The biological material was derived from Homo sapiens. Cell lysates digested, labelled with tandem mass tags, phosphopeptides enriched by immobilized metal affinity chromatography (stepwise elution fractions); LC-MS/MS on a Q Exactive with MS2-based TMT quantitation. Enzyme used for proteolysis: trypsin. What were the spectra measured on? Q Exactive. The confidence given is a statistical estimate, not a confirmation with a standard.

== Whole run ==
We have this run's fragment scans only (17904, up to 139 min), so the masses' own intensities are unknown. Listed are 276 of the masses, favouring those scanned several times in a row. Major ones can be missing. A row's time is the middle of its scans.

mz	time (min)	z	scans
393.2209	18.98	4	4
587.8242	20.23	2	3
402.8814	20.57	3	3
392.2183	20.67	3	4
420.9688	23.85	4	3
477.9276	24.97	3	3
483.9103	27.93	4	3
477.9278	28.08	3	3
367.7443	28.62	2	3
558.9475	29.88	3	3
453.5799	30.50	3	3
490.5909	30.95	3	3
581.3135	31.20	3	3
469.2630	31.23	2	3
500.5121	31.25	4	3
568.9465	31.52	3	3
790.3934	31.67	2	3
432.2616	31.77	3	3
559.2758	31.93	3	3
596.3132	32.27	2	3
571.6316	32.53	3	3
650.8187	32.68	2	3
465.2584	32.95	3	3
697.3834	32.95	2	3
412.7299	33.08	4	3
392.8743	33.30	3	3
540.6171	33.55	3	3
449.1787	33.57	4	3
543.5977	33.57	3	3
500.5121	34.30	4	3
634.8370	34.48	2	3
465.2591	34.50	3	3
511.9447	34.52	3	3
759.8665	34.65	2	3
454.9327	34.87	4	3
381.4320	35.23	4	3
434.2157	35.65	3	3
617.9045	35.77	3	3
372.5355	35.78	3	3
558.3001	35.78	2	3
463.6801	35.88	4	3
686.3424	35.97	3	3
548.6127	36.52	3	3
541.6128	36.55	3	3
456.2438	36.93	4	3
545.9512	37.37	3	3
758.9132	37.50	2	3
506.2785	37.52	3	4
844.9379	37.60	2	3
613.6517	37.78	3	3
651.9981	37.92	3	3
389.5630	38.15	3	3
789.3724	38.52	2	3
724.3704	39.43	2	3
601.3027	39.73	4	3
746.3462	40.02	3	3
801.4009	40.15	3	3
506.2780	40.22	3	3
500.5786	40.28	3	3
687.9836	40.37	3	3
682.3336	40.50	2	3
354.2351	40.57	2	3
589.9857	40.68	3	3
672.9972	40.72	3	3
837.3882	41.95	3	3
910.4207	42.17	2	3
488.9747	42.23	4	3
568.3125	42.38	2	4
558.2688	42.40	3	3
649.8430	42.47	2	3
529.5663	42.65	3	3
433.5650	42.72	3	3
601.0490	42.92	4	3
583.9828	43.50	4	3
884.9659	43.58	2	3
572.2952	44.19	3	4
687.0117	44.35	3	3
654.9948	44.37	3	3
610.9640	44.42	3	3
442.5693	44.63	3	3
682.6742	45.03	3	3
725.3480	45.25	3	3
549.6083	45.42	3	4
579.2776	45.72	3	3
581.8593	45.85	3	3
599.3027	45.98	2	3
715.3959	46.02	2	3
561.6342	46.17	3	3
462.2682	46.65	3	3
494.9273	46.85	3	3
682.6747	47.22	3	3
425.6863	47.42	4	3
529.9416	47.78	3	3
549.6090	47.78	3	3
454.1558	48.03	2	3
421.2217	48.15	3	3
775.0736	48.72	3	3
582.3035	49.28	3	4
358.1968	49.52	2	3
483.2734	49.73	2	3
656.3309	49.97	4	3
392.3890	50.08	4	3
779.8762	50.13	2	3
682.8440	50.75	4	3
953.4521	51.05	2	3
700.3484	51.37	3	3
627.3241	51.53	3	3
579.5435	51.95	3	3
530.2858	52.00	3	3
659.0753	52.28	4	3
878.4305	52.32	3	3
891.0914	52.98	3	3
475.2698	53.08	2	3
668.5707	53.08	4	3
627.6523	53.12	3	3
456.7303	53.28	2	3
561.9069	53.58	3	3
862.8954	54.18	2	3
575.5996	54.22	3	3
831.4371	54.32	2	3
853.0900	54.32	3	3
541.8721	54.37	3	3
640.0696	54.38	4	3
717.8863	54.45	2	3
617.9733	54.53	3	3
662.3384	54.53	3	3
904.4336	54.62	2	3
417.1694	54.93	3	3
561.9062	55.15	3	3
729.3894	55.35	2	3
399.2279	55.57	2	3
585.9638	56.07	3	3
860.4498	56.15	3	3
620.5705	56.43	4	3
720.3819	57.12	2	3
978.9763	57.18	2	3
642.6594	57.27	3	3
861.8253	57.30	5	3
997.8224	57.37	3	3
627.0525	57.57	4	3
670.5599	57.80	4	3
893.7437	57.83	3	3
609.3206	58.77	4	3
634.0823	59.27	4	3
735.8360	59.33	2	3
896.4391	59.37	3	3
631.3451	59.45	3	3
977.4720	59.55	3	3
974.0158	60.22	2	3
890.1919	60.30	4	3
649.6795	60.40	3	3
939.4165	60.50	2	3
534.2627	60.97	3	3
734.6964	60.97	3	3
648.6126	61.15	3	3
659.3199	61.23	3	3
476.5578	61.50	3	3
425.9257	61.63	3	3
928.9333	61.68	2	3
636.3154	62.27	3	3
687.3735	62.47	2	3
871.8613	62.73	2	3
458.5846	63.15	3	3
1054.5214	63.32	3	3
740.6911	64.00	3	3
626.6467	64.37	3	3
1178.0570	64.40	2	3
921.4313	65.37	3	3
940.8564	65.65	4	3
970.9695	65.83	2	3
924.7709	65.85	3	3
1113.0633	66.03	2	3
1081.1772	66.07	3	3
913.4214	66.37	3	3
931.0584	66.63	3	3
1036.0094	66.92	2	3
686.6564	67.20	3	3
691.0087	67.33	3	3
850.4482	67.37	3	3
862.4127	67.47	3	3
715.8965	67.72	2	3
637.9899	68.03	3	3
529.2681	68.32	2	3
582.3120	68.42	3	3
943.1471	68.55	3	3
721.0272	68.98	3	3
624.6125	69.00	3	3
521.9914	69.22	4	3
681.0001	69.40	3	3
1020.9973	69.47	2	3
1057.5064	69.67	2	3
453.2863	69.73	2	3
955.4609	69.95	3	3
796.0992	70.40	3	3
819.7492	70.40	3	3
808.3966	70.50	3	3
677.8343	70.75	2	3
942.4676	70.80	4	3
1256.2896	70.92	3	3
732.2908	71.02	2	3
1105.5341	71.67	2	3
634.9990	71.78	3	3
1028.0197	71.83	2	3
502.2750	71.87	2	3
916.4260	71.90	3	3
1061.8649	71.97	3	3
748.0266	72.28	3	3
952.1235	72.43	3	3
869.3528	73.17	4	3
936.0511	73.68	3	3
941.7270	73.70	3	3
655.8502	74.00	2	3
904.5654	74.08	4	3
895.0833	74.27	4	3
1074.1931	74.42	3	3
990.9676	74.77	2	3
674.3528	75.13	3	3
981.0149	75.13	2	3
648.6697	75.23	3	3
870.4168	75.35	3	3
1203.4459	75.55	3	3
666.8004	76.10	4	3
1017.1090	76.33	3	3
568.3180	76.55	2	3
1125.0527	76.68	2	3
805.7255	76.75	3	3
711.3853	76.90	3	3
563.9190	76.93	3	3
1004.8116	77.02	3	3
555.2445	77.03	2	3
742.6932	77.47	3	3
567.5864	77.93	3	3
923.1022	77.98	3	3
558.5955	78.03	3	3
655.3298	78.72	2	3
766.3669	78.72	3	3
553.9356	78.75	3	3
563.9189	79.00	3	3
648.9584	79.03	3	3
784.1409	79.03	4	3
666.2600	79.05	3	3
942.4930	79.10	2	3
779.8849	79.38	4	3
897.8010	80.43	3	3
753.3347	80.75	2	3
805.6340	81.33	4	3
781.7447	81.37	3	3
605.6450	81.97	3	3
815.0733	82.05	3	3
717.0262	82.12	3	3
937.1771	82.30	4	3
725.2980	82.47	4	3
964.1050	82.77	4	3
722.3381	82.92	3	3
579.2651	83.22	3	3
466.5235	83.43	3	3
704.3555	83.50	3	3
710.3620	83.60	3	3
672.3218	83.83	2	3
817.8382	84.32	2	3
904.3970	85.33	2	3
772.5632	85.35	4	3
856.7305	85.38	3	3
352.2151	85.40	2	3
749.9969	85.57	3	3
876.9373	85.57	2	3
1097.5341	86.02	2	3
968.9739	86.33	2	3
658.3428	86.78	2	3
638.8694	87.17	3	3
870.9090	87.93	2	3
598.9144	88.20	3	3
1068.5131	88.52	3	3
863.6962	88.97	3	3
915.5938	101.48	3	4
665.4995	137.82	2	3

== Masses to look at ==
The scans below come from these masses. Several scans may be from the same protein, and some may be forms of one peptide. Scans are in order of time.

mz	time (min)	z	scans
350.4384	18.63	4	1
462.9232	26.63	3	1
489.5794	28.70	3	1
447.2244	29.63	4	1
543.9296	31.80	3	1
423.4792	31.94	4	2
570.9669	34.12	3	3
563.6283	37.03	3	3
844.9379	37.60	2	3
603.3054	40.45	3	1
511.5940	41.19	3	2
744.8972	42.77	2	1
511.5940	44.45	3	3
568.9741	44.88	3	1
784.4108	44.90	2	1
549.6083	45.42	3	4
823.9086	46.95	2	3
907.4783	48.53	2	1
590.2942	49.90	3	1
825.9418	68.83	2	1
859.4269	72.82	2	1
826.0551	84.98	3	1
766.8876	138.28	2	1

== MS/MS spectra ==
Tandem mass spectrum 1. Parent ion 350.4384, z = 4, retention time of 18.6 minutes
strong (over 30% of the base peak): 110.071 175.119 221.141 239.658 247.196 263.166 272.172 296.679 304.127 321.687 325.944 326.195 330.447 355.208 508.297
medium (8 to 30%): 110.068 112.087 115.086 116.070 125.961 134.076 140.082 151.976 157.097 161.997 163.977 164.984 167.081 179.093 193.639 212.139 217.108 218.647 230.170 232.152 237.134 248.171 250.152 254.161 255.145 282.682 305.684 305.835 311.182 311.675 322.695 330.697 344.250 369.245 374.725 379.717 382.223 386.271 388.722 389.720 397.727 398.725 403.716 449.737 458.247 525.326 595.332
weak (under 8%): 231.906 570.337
Leading candidate: (tmt)-RHS(ph)PSPRPR
Posterior probability: 70%
Other possibilities: (tmt)-RHSPS(ph)PRPR (confidence 30%)
From: Serine/arginine repetitive matrix protein 1 (SRRM1, Q8IYB3)
Ion assignments, taking the likeliest candidate: 175.119: y1, 272.172: y2, 525.326: y4, 263.166: y4++, 355.208: y6++, 386.271: b1, 193.639: b1++, 254.161: y2-H2O, 255.145: y2-NH3, 508.297: y4-NH3, 595.332: y5-NH3, 389.720: y7-H3PO4++, 458.247: y8-H3PO4++, 296.679: b3-H3PO4++, 388.722: b5-H3PO4++, 325.944: precursor-H3PO4++++, 110.071: imm. H, 112.087: imm. R-NH3, 230.170: whole tag, 326.195: precursor-H3PO4++++ isotope

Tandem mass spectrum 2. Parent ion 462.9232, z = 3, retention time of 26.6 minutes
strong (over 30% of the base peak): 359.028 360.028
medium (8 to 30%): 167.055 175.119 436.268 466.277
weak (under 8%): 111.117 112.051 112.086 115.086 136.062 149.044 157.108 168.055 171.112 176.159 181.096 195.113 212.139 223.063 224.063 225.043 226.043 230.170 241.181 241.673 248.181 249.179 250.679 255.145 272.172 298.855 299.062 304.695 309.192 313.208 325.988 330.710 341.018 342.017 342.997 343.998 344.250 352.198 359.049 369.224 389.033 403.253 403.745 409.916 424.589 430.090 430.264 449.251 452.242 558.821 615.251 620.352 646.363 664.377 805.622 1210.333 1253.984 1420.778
Leading candidate: (tmt)-RRT(ph)PTPPPR
Posterior probability: 99%
Other possibilities: none in contention
From: Serine/arginine repetitive matrix protein 1 (SRRM1, Q8IYB3)
Ion assignments: 175.119: y1, 272.172: y2, 369.224: y3, 466.277: y4, 664.377: y6, 157.108: y1-H2O, 255.145: y2-NH3, 352.198: y3-NH3, 449.251: y4-NH3, 646.363: y6-H2O, 313.208: b3-H3PO4++, 452.242: b5-H2O++, 430.264: precursor-H3PO4+++, 112.086: imm. R-NH3, 230.170: whole tag

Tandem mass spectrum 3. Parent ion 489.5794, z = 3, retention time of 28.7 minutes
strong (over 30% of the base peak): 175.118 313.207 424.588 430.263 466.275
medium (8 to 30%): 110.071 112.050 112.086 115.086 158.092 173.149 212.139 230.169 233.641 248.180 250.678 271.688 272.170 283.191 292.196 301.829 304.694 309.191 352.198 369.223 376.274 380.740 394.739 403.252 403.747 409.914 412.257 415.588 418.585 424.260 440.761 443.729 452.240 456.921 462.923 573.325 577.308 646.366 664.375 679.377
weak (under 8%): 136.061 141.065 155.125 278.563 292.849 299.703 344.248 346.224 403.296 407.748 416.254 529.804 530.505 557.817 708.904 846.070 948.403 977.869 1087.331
Relative to scan 2, the neutral mass is about 79.97 Da heavier. Shared peaks include that scan's y1, y2, y3 and y4.
Leading candidate: (tmt)-RRT(ph)PT(ph)PPPR
Posterior probability: 99%
Other possibilities: none in contention
From: Serine/arginine repetitive matrix protein 1 (SRRM1, Q8IYB3)
Ion assignments: 175.118: y1, 272.170: y2, 369.223: y3, 466.275: y4, 233.641: y4++, 271.688: b2++, 158.092: y1-NH3, 352.198: y3-NH3, 646.366: y6-H3PO4, 313.207: b3-H3PO4++, 452.240: b5-H3PO4++, 456.921: precursor-H3PO4+++, 112.086: imm. R-NH3, 230.169: whole tag

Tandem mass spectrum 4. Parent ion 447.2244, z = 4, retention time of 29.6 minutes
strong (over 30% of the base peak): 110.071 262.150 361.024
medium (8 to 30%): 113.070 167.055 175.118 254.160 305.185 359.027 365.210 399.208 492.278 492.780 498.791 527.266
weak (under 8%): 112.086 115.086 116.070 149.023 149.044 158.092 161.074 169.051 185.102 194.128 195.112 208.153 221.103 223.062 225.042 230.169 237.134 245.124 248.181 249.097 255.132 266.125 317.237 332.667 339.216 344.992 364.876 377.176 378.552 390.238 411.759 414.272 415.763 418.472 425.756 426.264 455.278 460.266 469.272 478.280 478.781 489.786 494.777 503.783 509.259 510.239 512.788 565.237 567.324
Leading candidate: (tmt)-RGPS(ph)LGASSHQHSR
Posterior probability: 98%
Other possibilities: none in contention
From: Histone H3-like centromeric protein A (CENPA, P49450)
Ion assignments: 175.118: y1, 262.150: y2, 399.208: y3, 527.266: y4, 332.667: y5++, 158.092: y1-NH3, 245.124: y2-NH3, 509.259: y4-H2O, 510.239: y4-NH3, 255.132: y4-H2O++, 426.264: b2-NH3, 305.185: b4-H3PO4++, 390.238: b6-H3PO4++, 425.756: b7-H3PO4++, 469.272: b8-H3PO4++, 512.788: b9-H3PO4++, 266.125: int HQ, 110.071: imm. H, 112.086: imm. R-NH3, 230.169: whole tag

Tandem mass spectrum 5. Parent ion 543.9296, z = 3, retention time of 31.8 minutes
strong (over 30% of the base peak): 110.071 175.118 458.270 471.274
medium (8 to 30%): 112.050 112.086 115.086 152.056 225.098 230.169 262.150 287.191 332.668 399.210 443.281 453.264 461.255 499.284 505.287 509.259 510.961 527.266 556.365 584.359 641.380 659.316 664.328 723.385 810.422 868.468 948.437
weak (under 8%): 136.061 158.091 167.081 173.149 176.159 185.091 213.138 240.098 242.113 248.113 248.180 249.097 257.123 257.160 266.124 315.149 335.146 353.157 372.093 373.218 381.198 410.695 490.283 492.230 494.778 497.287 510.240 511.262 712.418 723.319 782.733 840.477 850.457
Against scan 4, this peptide measures about 156.10 Da lighter. Recurring here: that scan's y1, y2, y3, y4 and y5++.
Leading candidate: (tmt)-GPSLGASS(ph)HQHSR
Posterior probability: 50%
Other possibilities: (tmt)-GPSLGAS(ph)SHQHSR (confidence 45%)
From: Histone H3-like centromeric protein A (CENPA, P49450)
Ion assignments, taking the likeliest candidate: 175.118: y1, 262.150: y2, 399.210: y3, 527.266: y4, 664.328: y5, 332.668: y5++, 287.191: b1, 471.274: b3, 584.359: b4, 641.380: b5, 712.418: b6, 158.091: y1-NH3, 381.198: y3-H2O, 509.259: y4-H2O, 510.240: y4-NH3, 410.695: y7-H3PO4++, 453.264: b3-H2O, 868.468: b8-H3PO4, 948.437: b8-H2O, 443.281: a3, 556.365: a4, 511.262: precursor-H3PO4+++, 167.081: int PS-H2O, 185.091: int PS, 225.098: int HS, 266.124: int HQ, 335.146: int QHS-H2O, 353.157: int QHS, 110.071: imm. H, 112.086: imm. R-NH3, 230.169: whole tag

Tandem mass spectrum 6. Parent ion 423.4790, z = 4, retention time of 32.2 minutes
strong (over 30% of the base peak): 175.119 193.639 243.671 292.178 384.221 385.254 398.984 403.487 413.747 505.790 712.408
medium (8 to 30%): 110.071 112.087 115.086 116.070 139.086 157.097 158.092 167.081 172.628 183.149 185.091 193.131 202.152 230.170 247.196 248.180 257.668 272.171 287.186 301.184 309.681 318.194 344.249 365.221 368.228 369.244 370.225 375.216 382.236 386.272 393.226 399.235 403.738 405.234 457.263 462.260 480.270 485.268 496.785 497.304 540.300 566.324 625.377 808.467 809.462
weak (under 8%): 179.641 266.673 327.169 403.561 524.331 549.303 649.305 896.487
Leading candidate: (tmt)-RQS(ph)PSPSTRPIR
Posterior probability: 95%
Other possibilities: none in contention
From: Serine/arginine repetitive matrix protein 1 (SRRM1, Q8IYB3)
Ion assignments: 175.119: y1, 385.254: y3, 193.131: y3++, 365.221: y6++, 413.747: y7++, 457.263: y8++, 505.790: y9++, 386.272: b1, 193.639: b1++, 257.668: b2++, 158.092: y1-NH3, 368.228: y3-NH3, 524.331: y4-NH3, 625.377: y5-NH3, 712.408: y6-NH3, 809.462: y7-NH3, 405.234: y7-NH3++, 896.487: y8-NH3, 496.785: y9-H2O++, 540.300: y10-H3PO4++, 497.304: b2-NH3, 292.178: b3-H3PO4++, 384.221: b5-H3PO4++, 398.984: precursor-H3PO4++++, 157.097: int PS-CO, 167.081: int PS-H2O, 185.091: int PS, 112.087: imm. R-NH3, 230.170: whole tag, 399.235: precursor-H3PO4++++ isotope

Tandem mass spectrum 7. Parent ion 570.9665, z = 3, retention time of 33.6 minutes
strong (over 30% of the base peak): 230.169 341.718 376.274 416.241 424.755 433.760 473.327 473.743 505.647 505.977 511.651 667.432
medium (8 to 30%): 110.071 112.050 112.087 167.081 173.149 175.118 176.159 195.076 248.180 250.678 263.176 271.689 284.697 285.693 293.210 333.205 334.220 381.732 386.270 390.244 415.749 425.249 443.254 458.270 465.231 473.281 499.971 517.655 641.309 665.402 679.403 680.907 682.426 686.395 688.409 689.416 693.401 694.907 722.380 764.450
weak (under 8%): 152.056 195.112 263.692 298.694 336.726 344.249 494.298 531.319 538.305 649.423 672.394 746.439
Leading candidate: (tmt)-RRAS(ph)PS(ph)PPPK(tmt)
Posterior probability: 99%
Other possibilities: none in contention
From: Serine/arginine repetitive matrix protein 1 (SRRM1, Q8IYB3)
Ion assignments: 376.274: y1, 473.327: y2, 285.693: y3++, 667.432: y4, 334.220: y4++, 386.270: b1, 271.689: b2++, 649.423: y4-H2O, 263.176: b2-NH3++, 298.694: b3-NH3++, 682.426: b4-H3PO4, 341.718: b4-H3PO4++, 390.244: b5-H3PO4++, 473.743: b6-H3PO4++, 538.305: precursor-H3PO4+++, 112.087: imm. R-NH3, 230.169: whole tag

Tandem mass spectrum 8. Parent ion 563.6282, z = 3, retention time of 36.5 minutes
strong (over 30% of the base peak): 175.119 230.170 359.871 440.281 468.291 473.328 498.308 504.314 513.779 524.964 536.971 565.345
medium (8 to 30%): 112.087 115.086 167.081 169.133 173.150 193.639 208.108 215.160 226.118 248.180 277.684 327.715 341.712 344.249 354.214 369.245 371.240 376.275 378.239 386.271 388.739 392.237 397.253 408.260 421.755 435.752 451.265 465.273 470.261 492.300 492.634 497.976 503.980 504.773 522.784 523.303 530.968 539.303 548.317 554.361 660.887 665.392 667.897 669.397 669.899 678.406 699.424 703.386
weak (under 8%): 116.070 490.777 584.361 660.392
Leading candidate: (tmt)-RAPQTSSS(ph)PPPVR
Posterior probability: 60%
Other possibilities: (tmt)-RAPQTSS(ph)SPPPVR (confidence 30%); (tmt)-RAPQTS(ph)SSPPPVR (confidence 5%)
From: Serine/arginine repetitive matrix protein 1 (SRRM1, Q8IYB3)
Ion assignments, taking the likeliest candidate: 175.119: y1, 371.240: y3, 468.291: y4, 565.345: y5, 386.271: b1, 193.639: b1++, 554.361: b3, 277.684: b3++, 341.712: b4++, 392.237: b5++, 435.752: b6++, 354.214: y3-NH3, 451.265: y4-NH3, 548.317: y5-NH3, 440.281: b2-NH3, 665.392: b4-NH3, 470.261: b7-H2O++, 513.779: b8-H3PO4++, 530.968: precursor-H3PO4+++, 112.087: imm. R-NH3, 230.170: whole tag

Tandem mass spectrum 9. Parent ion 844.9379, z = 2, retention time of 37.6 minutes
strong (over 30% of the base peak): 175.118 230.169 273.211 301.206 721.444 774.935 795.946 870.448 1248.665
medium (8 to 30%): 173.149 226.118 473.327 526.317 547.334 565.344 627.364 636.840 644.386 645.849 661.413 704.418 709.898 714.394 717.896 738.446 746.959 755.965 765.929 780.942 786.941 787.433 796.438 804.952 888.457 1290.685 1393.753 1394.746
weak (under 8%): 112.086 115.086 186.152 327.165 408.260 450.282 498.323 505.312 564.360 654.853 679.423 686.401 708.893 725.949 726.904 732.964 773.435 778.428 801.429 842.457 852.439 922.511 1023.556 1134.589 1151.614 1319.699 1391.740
Leading candidate: (tmt)-APQTSSS(ph)PPPVRR
Posterior probability: 98%
Other possibilities: none in contention
From: Serine/arginine repetitive matrix protein 1 (SRRM1, Q8IYB3)
Ion assignments: 175.118: y1, 721.444: y6, 301.206: b1, 526.317: b3, 627.364: b4, 714.394: b5, 801.429: b6, 704.418: y6-NH3, 1290.685: y12-H3PO4, 645.849: y12-H3PO4++, 870.448: b7-H3PO4, 708.893: b12-H3PO4++, 273.211: a1, 498.323: a3, 686.401: a5, 773.435: a6, 795.946: precursor-H3PO4++, 327.165: int PQT, 450.282: int PPVR, 547.334: int PPPVR, 112.086: imm. R-NH3, 230.169: whole tag

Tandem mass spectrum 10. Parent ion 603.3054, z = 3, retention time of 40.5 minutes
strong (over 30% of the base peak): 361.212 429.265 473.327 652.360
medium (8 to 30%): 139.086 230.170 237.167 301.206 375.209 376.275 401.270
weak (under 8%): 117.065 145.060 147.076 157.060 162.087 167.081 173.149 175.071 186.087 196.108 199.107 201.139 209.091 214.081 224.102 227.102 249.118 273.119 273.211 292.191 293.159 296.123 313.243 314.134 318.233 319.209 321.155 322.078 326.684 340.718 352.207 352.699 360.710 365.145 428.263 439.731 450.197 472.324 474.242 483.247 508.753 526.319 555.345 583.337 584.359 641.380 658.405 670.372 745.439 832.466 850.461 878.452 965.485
Leading candidate: (tmt)-AQPGS(ph)PESSGQPK(tmt)
Posterior probability: 99%
Other possibilities: none in contention
From: Transcriptional-regulating factor 1 (TRERF1, Q96PN7)
Ion assignments: 376.275: y1, 473.327: y2, 237.167: y2++, 658.405: y4, 745.439: y5, 832.466: y6, 301.206: b1, 429.265: b2, 526.319: b3, 583.337: b4, 584.359: y3-NH3, 641.380: y4-NH3, 652.360: b5-H3PO4, 878.452: b7-H3PO4, 965.485: b8-H3PO4, 273.211: a1, 401.270: a2, 555.345: a4, 117.065: int SG-CO, 145.060: int SG, 147.076: int SS-CO, 157.060: int SS-H2O, 175.071: int SS, 186.087: int GQ, 199.107: int PE-CO, 209.091: int PE-H2O, 227.102: int PE, 273.119: int SGQ, 296.123: int PES-H2O, 314.134: int PES, 322.078: int PGS(ph), 230.170: whole tag

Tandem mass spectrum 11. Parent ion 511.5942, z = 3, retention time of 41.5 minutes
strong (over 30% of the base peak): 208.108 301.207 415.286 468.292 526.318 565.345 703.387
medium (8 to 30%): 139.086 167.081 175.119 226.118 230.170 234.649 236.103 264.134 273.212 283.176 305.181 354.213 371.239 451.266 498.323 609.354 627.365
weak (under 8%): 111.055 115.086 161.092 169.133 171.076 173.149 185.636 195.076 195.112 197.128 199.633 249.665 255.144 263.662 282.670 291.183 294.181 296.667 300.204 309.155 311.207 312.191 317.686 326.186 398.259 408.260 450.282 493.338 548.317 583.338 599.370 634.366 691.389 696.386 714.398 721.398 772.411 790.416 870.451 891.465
Relative to scan 9, the neutral mass is about 156.10 Da lighter. The peaks in common include scan 9's b1, b3, b4, b5 and y1. Shifted by that mass: scan 9's y6 to 565.345 (y5 here).
Leading candidate: (tmt)-APQTSSS(ph)PPPVR
Posterior probability: 98%
Other possibilities: none in contention
From: Serine/arginine repetitive matrix protein 1 (SRRM1, Q8IYB3)
Ion assignments: 175.119: y1, 371.239: y3, 468.292: y4, 234.649: y4++, 565.345: y5, 283.176: y5++, 301.207: b1, 398.259: b2, 526.318: b3, 627.365: b4, 714.398: b5, 354.213: y3-NH3, 450.282: y4-H2O, 451.266: y4-NH3, 548.317: y5-NH3, 634.366: y6-H3PO4, 317.686: y6-H3PO4++, 721.398: y7-H3PO4, 609.354: b4-H2O, 696.386: b5-H2O, 870.451: b7-H3PO4, 273.212: a1, 498.323: a3, 599.370: a4, 169.133: int PV-CO, 195.112: int PP, 197.128: int PV, 226.118: int PQ, 294.181: int PPV, 230.170: whole tag

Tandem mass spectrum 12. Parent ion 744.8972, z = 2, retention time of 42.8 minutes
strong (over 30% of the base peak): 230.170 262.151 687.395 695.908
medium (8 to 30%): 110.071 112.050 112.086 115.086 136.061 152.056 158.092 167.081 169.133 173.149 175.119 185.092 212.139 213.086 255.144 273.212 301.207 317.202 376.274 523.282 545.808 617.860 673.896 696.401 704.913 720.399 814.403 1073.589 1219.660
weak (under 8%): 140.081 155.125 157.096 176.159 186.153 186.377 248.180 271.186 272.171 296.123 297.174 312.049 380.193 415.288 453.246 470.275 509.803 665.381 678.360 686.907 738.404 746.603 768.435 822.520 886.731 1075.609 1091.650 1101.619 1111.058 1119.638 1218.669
Leading candidate: (tmt)-APS(ph)RNLAPTPR
Posterior probability: 98%
Other possibilities: none in contention
From: Interferon regulatory factor 2-binding protein 1 (IRF2BP1, Q8IU81)
Ion assignments: 175.119: y1, 272.171: y2, 470.275: y4, 768.435: y7, 301.207: b1, 158.092: y1-NH3, 255.144: y2-NH3, 453.246: y4-NH3, 262.151: y5-H2O++, 545.808: y10-H3PO4++, 509.803: b8-H3PO4++, 1119.638: b9-H3PO4, 273.212: a1, 695.908: precursor-H3PO4++, 112.086: imm. R-NH3, 230.170: whole tag

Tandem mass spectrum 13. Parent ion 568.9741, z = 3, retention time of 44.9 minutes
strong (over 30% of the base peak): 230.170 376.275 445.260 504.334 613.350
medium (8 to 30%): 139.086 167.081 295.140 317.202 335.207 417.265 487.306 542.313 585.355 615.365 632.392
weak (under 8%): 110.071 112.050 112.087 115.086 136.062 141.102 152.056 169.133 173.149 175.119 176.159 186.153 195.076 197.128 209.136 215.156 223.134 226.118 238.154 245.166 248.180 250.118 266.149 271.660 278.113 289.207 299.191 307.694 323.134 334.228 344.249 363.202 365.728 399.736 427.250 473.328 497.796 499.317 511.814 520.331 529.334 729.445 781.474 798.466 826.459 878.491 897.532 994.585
Leading candidate: (tmt)-SQPAPVS(ph)PQQK(tmt)
Posterior probability: 99%
Other possibilities: none in contention
From: Krueppel-like factor 10 (KLF10, Q13118)
Ion assignments: 376.275: y1, 504.334: y2, 632.392: y3, 729.445: y4, 317.202: b1, 445.260: b2, 542.313: b3, 613.350: b4, 487.306: y2-NH3, 615.365: y3-NH3, 798.466: y5-H3PO4, 399.736: y5-H3PO4++, 897.532: y6-H3PO4, 994.585: y7-H3PO4, 497.796: y7-H3PO4++, 427.250: b2-H2O, 878.491: b7-H3PO4, 289.207: a1, 417.265: a2, 585.355: a4, 169.133: int PV-CO, 197.128: int PV, 226.118: int QP, 266.149: int PAP, 230.170: whole tag

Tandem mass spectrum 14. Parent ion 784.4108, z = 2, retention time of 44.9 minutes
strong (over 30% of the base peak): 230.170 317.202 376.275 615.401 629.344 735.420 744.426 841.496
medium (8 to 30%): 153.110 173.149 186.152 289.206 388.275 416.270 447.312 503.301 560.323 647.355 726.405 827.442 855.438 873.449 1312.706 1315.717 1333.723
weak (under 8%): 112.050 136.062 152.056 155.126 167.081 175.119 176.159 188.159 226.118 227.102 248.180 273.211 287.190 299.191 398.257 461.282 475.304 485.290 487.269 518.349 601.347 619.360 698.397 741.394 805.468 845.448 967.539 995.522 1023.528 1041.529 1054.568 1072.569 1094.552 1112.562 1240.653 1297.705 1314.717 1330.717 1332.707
Leading candidate: (tmt)-SVSGS(ph)PEPAAK(tmt)
Posterior probability: 99%
Other possibilities: none in contention
From: Serine/arginine repetitive matrix protein 1 (SRRM1, Q8IYB3)
Ion assignments: 376.275: y1, 447.312: y2, 518.349: y3, 615.401: y4, 841.496: y6, 317.202: b1, 416.270: b2, 503.301: b3, 560.323: b4, 967.539: y8-H3PO4, 1054.568: y9-H3PO4, 398.257: b2-H2O, 485.290: b3-H2O, 629.344: b5-H3PO4, 855.438: b7-H3PO4, 1023.528: b9-H3PO4, 289.206: a1, 388.275: a2, 475.304: a3, 735.420: precursor-H3PO4++, 227.102: int PE, 230.170: whole tag

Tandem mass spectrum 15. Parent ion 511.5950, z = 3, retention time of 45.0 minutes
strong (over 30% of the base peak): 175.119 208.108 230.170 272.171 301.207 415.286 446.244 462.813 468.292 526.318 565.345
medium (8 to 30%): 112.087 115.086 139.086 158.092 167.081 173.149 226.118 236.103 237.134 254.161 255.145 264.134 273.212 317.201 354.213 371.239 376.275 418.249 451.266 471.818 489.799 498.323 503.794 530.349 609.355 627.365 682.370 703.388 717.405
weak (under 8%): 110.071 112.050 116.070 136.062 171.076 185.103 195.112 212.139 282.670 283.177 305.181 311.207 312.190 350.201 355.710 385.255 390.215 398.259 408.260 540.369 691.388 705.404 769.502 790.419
The same precursor as scan 11, but 4 min later. Recurring here: scan 11's b2, b3, b4, y1, y3, y4, y5 and y5++.
Leading candidate: (tmt)-APQTSSS(ph)PPPVR
Posterior probability: 70%
Other possibilities: (tmt)-APQTSS(ph)SPPPVR (confidence 15%); (tmt)-APQTS(ph)SSPPPVR (confidence 10%)
From: Serine/arginine repetitive matrix protein 1 (SRRM1, Q8IYB3)
Ion assignments, taking the likeliest candidate: 175.119: y1, 371.239: y3, 468.292: y4, 565.345: y5, 283.177: y5++, 301.207: b1, 398.259: b2, 526.318: b3, 627.365: b4, 158.092: y1-NH3, 354.213: y3-NH3, 451.266: y4-NH3, 609.355: b4-H2O, 273.212: a1, 498.323: a3, 112.087: imm. R-NH3, 230.170: whole tag

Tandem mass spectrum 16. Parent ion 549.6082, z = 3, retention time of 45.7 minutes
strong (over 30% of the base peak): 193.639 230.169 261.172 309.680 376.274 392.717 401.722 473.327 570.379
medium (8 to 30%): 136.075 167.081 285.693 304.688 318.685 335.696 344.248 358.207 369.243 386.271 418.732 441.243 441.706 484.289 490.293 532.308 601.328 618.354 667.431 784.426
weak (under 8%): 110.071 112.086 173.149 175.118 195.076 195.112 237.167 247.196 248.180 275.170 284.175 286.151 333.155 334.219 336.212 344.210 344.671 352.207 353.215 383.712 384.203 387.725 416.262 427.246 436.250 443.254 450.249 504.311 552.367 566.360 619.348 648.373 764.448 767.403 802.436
Leading candidate: (tmt)-RYS(ph)PS(ph)PPPK(tmt)
Posterior probability: 99%
Other possibilities: none in contention
From: Serine/arginine repetitive matrix protein 1 (SRRM1, Q8IYB3)
Ion assignments: 376.274: y1, 473.327: y2, 237.167: y2++, 570.379: y3, 285.693: y3++, 667.431: y4, 334.219: y4++, 386.271: b1, 193.639: b1++, 275.170: b2++, 552.367: y3-H2O, 532.308: b2-NH3, 618.354: b3-H3PO4, 309.680: b3-H3PO4++, 358.207: b4-H3PO4++, 441.706: b5-H3PO4++, 195.112: int PP, 112.086: imm. R-NH3, 136.075: imm. Y, 230.169: whole tag

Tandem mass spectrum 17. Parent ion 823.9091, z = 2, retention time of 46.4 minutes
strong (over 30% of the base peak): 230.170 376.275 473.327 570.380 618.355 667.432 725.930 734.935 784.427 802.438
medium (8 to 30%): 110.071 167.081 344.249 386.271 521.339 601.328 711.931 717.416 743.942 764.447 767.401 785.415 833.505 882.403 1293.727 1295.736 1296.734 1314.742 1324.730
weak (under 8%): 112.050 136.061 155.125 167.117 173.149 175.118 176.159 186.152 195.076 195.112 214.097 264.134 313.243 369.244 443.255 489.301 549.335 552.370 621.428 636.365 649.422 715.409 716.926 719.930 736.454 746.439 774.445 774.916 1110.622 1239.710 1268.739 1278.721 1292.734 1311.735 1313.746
The same neutral mass as scan 16, at another charge. The peaks in common include scan 16's b1, y1, y2, y3 and y4.
Leading candidate: (tmt)-RYS(ph)PS(ph)PPPK(tmt)
Posterior probability: 99%
Other possibilities: none in contention
From: Serine/arginine repetitive matrix protein 1 (SRRM1, Q8IYB3)
Ion assignments: 376.275: y1, 473.327: y2, 570.380: y3, 667.432: y4, 386.271: b1, 549.335: b2, 552.370: y3-H2O, 649.422: y4-H2O, 736.454: y5-H3PO4, 833.505: y6-H3PO4, 618.355: b3-H3PO4, 715.409: b4-H3PO4, 882.403: b5-H3PO4, 521.339: a2, 774.916: precursor-H3PO4++, 230.170: whole tag

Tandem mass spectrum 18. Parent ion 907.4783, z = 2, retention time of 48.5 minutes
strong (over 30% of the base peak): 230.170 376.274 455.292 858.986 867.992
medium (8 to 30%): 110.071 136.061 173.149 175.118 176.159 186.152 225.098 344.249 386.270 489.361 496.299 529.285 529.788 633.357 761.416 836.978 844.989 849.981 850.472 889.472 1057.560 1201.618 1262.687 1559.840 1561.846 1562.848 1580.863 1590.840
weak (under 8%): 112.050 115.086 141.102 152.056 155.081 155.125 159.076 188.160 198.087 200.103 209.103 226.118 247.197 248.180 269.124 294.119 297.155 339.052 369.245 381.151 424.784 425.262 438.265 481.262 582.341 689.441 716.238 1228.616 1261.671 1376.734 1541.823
Leading candidate: (tmt)-RS(ph)PTSTGEAELK(tmt)
Posterior probability: 80%
Other possibilities: none in contention
From: MAP/microtubule affinity-regulating kinase 4 (MARK4, Q96L34), if the peptide is right
Ion assignments: 376.274: y1, 489.361: y2, 689.441: y4, 1261.671: y10, 386.270: b1, 455.292: b2-H3PO4, 230.170: whole tag

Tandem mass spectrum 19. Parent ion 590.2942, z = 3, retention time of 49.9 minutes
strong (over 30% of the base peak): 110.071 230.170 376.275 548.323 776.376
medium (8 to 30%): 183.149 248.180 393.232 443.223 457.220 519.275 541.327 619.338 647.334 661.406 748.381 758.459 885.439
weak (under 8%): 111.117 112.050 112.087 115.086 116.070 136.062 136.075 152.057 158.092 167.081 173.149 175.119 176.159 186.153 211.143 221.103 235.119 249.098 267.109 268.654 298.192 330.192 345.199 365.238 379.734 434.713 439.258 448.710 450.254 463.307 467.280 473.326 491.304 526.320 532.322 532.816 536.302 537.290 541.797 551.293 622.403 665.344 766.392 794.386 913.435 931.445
Leading candidate: (tmt)-YGS(ph)QEHPIGDK(tmt)
Posterior probability: 99%
Other possibilities: none in contention
From: Ras GTPase-activating protein 3 (RASA3, Q14644)
Ion assignments: 376.275: y1, 491.304: y2, 548.323: y3, 661.406: y4, 758.459: y5, 379.734: y5++, 393.232: b1, 450.254: b2, 439.258: y6-H2O++, 519.275: b3-H3PO4, 647.334: b4-H3PO4, 776.376: b5-H3PO4, 913.435: b6-H3PO4, 457.220: b6-H3PO4++, 365.238: a1, 183.149: int PI-CO, 211.143: int PI, 235.119: int HP, 249.098: int EH-H2O, 267.109: int EH, 110.071: imm. H, 136.075: imm. Y, 230.170: whole tag

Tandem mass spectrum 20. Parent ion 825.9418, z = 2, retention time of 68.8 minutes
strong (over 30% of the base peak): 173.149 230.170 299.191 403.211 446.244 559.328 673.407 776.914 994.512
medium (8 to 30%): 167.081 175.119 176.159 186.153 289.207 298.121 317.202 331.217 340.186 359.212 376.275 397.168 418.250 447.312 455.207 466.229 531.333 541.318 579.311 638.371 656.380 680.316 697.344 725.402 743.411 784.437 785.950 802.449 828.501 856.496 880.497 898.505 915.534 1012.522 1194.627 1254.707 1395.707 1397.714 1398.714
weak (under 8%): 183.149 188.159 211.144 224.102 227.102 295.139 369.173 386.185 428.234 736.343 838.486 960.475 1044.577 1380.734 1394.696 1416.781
Leading candidate: (tmt)-S(ph)PLELEPEAK(tmt)
Posterior probability: 99%
Other possibilities: none in contention
From: DNA damage-binding protein 2 (DDB2, Q92466)
Ion assignments: 376.275: y1, 447.312: y2, 673.407: y4, 802.449: y5, 915.534: y6, 1044.577: y7, 1254.707: y9, 397.168: b1, 736.343: b4, 559.328: y3-NH3, 656.380: y4-NH3, 784.437: y5-H2O, 898.505: y6-NH3, 638.371: b4-H3PO4, 880.497: b6-H3PO4, 369.173: a1, 466.229: a2, 579.311: a3, 340.186: int PLE, 230.170: whole tag

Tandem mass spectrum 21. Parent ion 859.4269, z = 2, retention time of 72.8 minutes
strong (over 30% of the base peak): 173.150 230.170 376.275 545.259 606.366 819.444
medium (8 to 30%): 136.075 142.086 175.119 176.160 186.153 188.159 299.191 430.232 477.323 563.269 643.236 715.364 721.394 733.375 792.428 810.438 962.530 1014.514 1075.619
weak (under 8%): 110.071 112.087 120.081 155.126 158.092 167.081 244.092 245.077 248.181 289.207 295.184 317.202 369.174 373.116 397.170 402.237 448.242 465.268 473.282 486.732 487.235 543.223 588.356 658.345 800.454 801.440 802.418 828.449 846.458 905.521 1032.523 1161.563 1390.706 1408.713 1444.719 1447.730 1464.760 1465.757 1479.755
Leading candidate: (tmt)-S(ph)MDLGIADETK(tmt)
Posterior probability: 99%
Other possibilities: none in contention
From: Partitioning defective 3 homolog (PARD3, Q8TEW0)
Ion assignments: 376.275: y1, 477.323: y2, 606.366: y3, 721.394: y4, 792.428: y5, 905.521: y6, 962.530: y7, 1075.619: y8, 397.170: b1, 643.236: b3, 588.356: y3-H2O, 430.232: b2-H3PO4, 545.259: b3-H3PO4, 658.345: b4-H3PO4, 715.364: b5-H3PO4, 828.449: b6-H3PO4, 1014.514: b8-H3PO4, 369.174: a1, 810.438: precursor-H3PO4++, 230.170: whole tag

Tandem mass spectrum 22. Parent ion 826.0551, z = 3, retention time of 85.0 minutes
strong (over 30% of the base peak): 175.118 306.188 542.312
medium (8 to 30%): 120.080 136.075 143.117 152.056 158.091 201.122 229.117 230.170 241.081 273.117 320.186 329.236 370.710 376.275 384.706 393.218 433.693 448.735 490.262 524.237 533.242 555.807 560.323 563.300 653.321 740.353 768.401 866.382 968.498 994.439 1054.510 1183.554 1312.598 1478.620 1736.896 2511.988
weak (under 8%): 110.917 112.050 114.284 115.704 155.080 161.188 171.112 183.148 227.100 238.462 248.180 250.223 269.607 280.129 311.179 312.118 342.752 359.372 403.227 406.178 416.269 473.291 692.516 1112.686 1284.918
Leading candidate: (tmt)-VSGS(ph)PEQAVEENLSSYSLDR
Posterior probability: 99%
Other possibilities: none in contention
From: Transforming acidic coiled-coil-containing protein 3 (TACC3, Q9Y6A5)
Ion assignments: 175.118: y1, 403.227: y3, 490.262: y4, 653.321: y5, 740.353: y6, 1054.510: y9, 1183.554: y10, 1312.598: y11, 329.236: b1, 416.269: b2, 473.291: b3, 866.382: b6, 994.439: b7, 158.091: y1-NH3, 273.117: y2-NH3, 542.312: b4-H3PO4, 768.401: b6-H3PO4, 136.075: imm. Y, 230.170: whole tag

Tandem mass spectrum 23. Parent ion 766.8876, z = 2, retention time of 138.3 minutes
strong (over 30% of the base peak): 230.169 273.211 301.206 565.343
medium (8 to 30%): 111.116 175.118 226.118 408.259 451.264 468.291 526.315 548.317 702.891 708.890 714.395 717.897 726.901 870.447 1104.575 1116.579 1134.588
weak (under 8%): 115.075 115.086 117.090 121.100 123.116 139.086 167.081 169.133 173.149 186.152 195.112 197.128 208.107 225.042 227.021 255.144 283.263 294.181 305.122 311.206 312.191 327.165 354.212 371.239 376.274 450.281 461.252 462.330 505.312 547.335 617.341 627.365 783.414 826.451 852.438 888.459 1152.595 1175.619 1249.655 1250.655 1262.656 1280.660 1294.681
The same neutral mass as scan 11, in a different charge state, but 97 min later. Shared peaks include scan 11's b1, b3, b4, b5, y1, y3, y4 and y5.
Leading candidate: (tmt)-APQTSSS(ph)PPPVR
Posterior probability: 85%
Other possibilities: (tmt)-APQTSS(ph)SPPPVR (confidence 10%)
From: Serine/arginine repetitive matrix protein 1 (SRRM1, Q8IYB3)
Ion assignments, taking the likeliest candidate: 175.118: y1, 371.239: y3, 468.291: y4, 565.343: y5, 301.206: b1, 526.315: b3, 627.365: b4, 714.395: b5, 354.212: y3-NH3, 450.281: y4-H2O, 451.264: y4-NH3, 548.317: y5-NH3, 1134.588: y11-H3PO4, 783.414: b6-H2O, 870.447: b7-H3PO4, 273.211: a1, 717.897: precursor-H3PO4++, 169.133: int PV-CO, 195.112: int PP, 197.128: int PV, 226.118: int PQ, 294.181: int PPV, 327.165: int PQT, 230.169: whole tag

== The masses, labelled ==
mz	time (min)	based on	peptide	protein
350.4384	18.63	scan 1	(tmt)-RHS(ph)PSPRPR (site uncertain)	SRRM1
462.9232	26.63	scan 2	(tmt)-RRT(ph)PTPPPR	SRRM1
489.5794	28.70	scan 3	(tmt)-RRT(ph)PT(ph)PPPR	SRRM1
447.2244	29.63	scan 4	(tmt)-RGPS(ph)LGASSHQHSR	CENPA
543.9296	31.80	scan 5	(tmt)-GPSLGASS(ph)HQHSR (site uncertain)	CENPA
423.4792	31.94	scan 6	(tmt)-RQS(ph)PSPSTRPIR	SRRM1
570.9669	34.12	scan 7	(tmt)-RRAS(ph)PS(ph)PPPK(tmt)	SRRM1
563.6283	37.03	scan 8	(tmt)-RAPQTSSS(ph)PPPVR (site uncertain)	SRRM1
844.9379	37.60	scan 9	(tmt)-APQTSSS(ph)PPPVRR	SRRM1
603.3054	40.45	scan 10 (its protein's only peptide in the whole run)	(tmt)-AQPGS(ph)PESSGQPK(tmt)	TRERF1 (rests on one peptide)
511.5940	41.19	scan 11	(tmt)-APQTSSS(ph)PPPVR	SRRM1
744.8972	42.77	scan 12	(tmt)-APS(ph)RNLAPTPR	IRF2BP1
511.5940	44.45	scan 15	(tmt)-APQTSSS(ph)PPPVR (site uncertain)	SRRM1
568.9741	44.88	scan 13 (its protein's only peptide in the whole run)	(tmt)-SQPAPVS(ph)PQQK(tmt)	KLF10 (rests on one peptide)
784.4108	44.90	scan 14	(tmt)-SVSGS(ph)PEPAAK(tmt)	SRRM1
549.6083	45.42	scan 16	(tmt)-RYS(ph)PS(ph)PPPK(tmt)	SRRM1
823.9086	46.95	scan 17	(tmt)-RYS(ph)PS(ph)PPPK(tmt)	SRRM1
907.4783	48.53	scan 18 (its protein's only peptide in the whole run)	(tmt)-RS(ph)PTSTGEAELK(tmt) (uncertain)	MARK4, if the peptide is right (rests on one peptide)
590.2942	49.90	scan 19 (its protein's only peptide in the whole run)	(tmt)-YGS(ph)QEHPIGDK(tmt)	RASA3 (rests on one peptide)
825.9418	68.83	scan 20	(tmt)-S(ph)PLELEPEAK(tmt)	DDB2
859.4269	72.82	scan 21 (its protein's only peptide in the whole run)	(tmt)-S(ph)MDLGIADETK(tmt)	PARD3 (rests on one peptide)
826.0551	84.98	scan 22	(tmt)-VSGS(ph)PEQAVEENLSSYSLDR	TACC3
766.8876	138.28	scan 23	(tmt)-APQTSSS(ph)PPPVR (site uncertain)	SRRM1

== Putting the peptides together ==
- Scans 1, 2, 3, 6, 7, 8, 9, 11, 14, 15, 16, 17 and 23: 9 peptides of Serine/arginine repetitive matrix protein 1 (SRRM1, Q8IYB3). These scans cover residues 570-578, 603-611, 623-632, 681-702, 711-722 and 752-762 of its 904 residues.
- Scans 4 and 5: 2 peptides of Histone H3-like centromeric protein A (CENPA, P49450). These scans cover residues 29-42 of its 140 residues.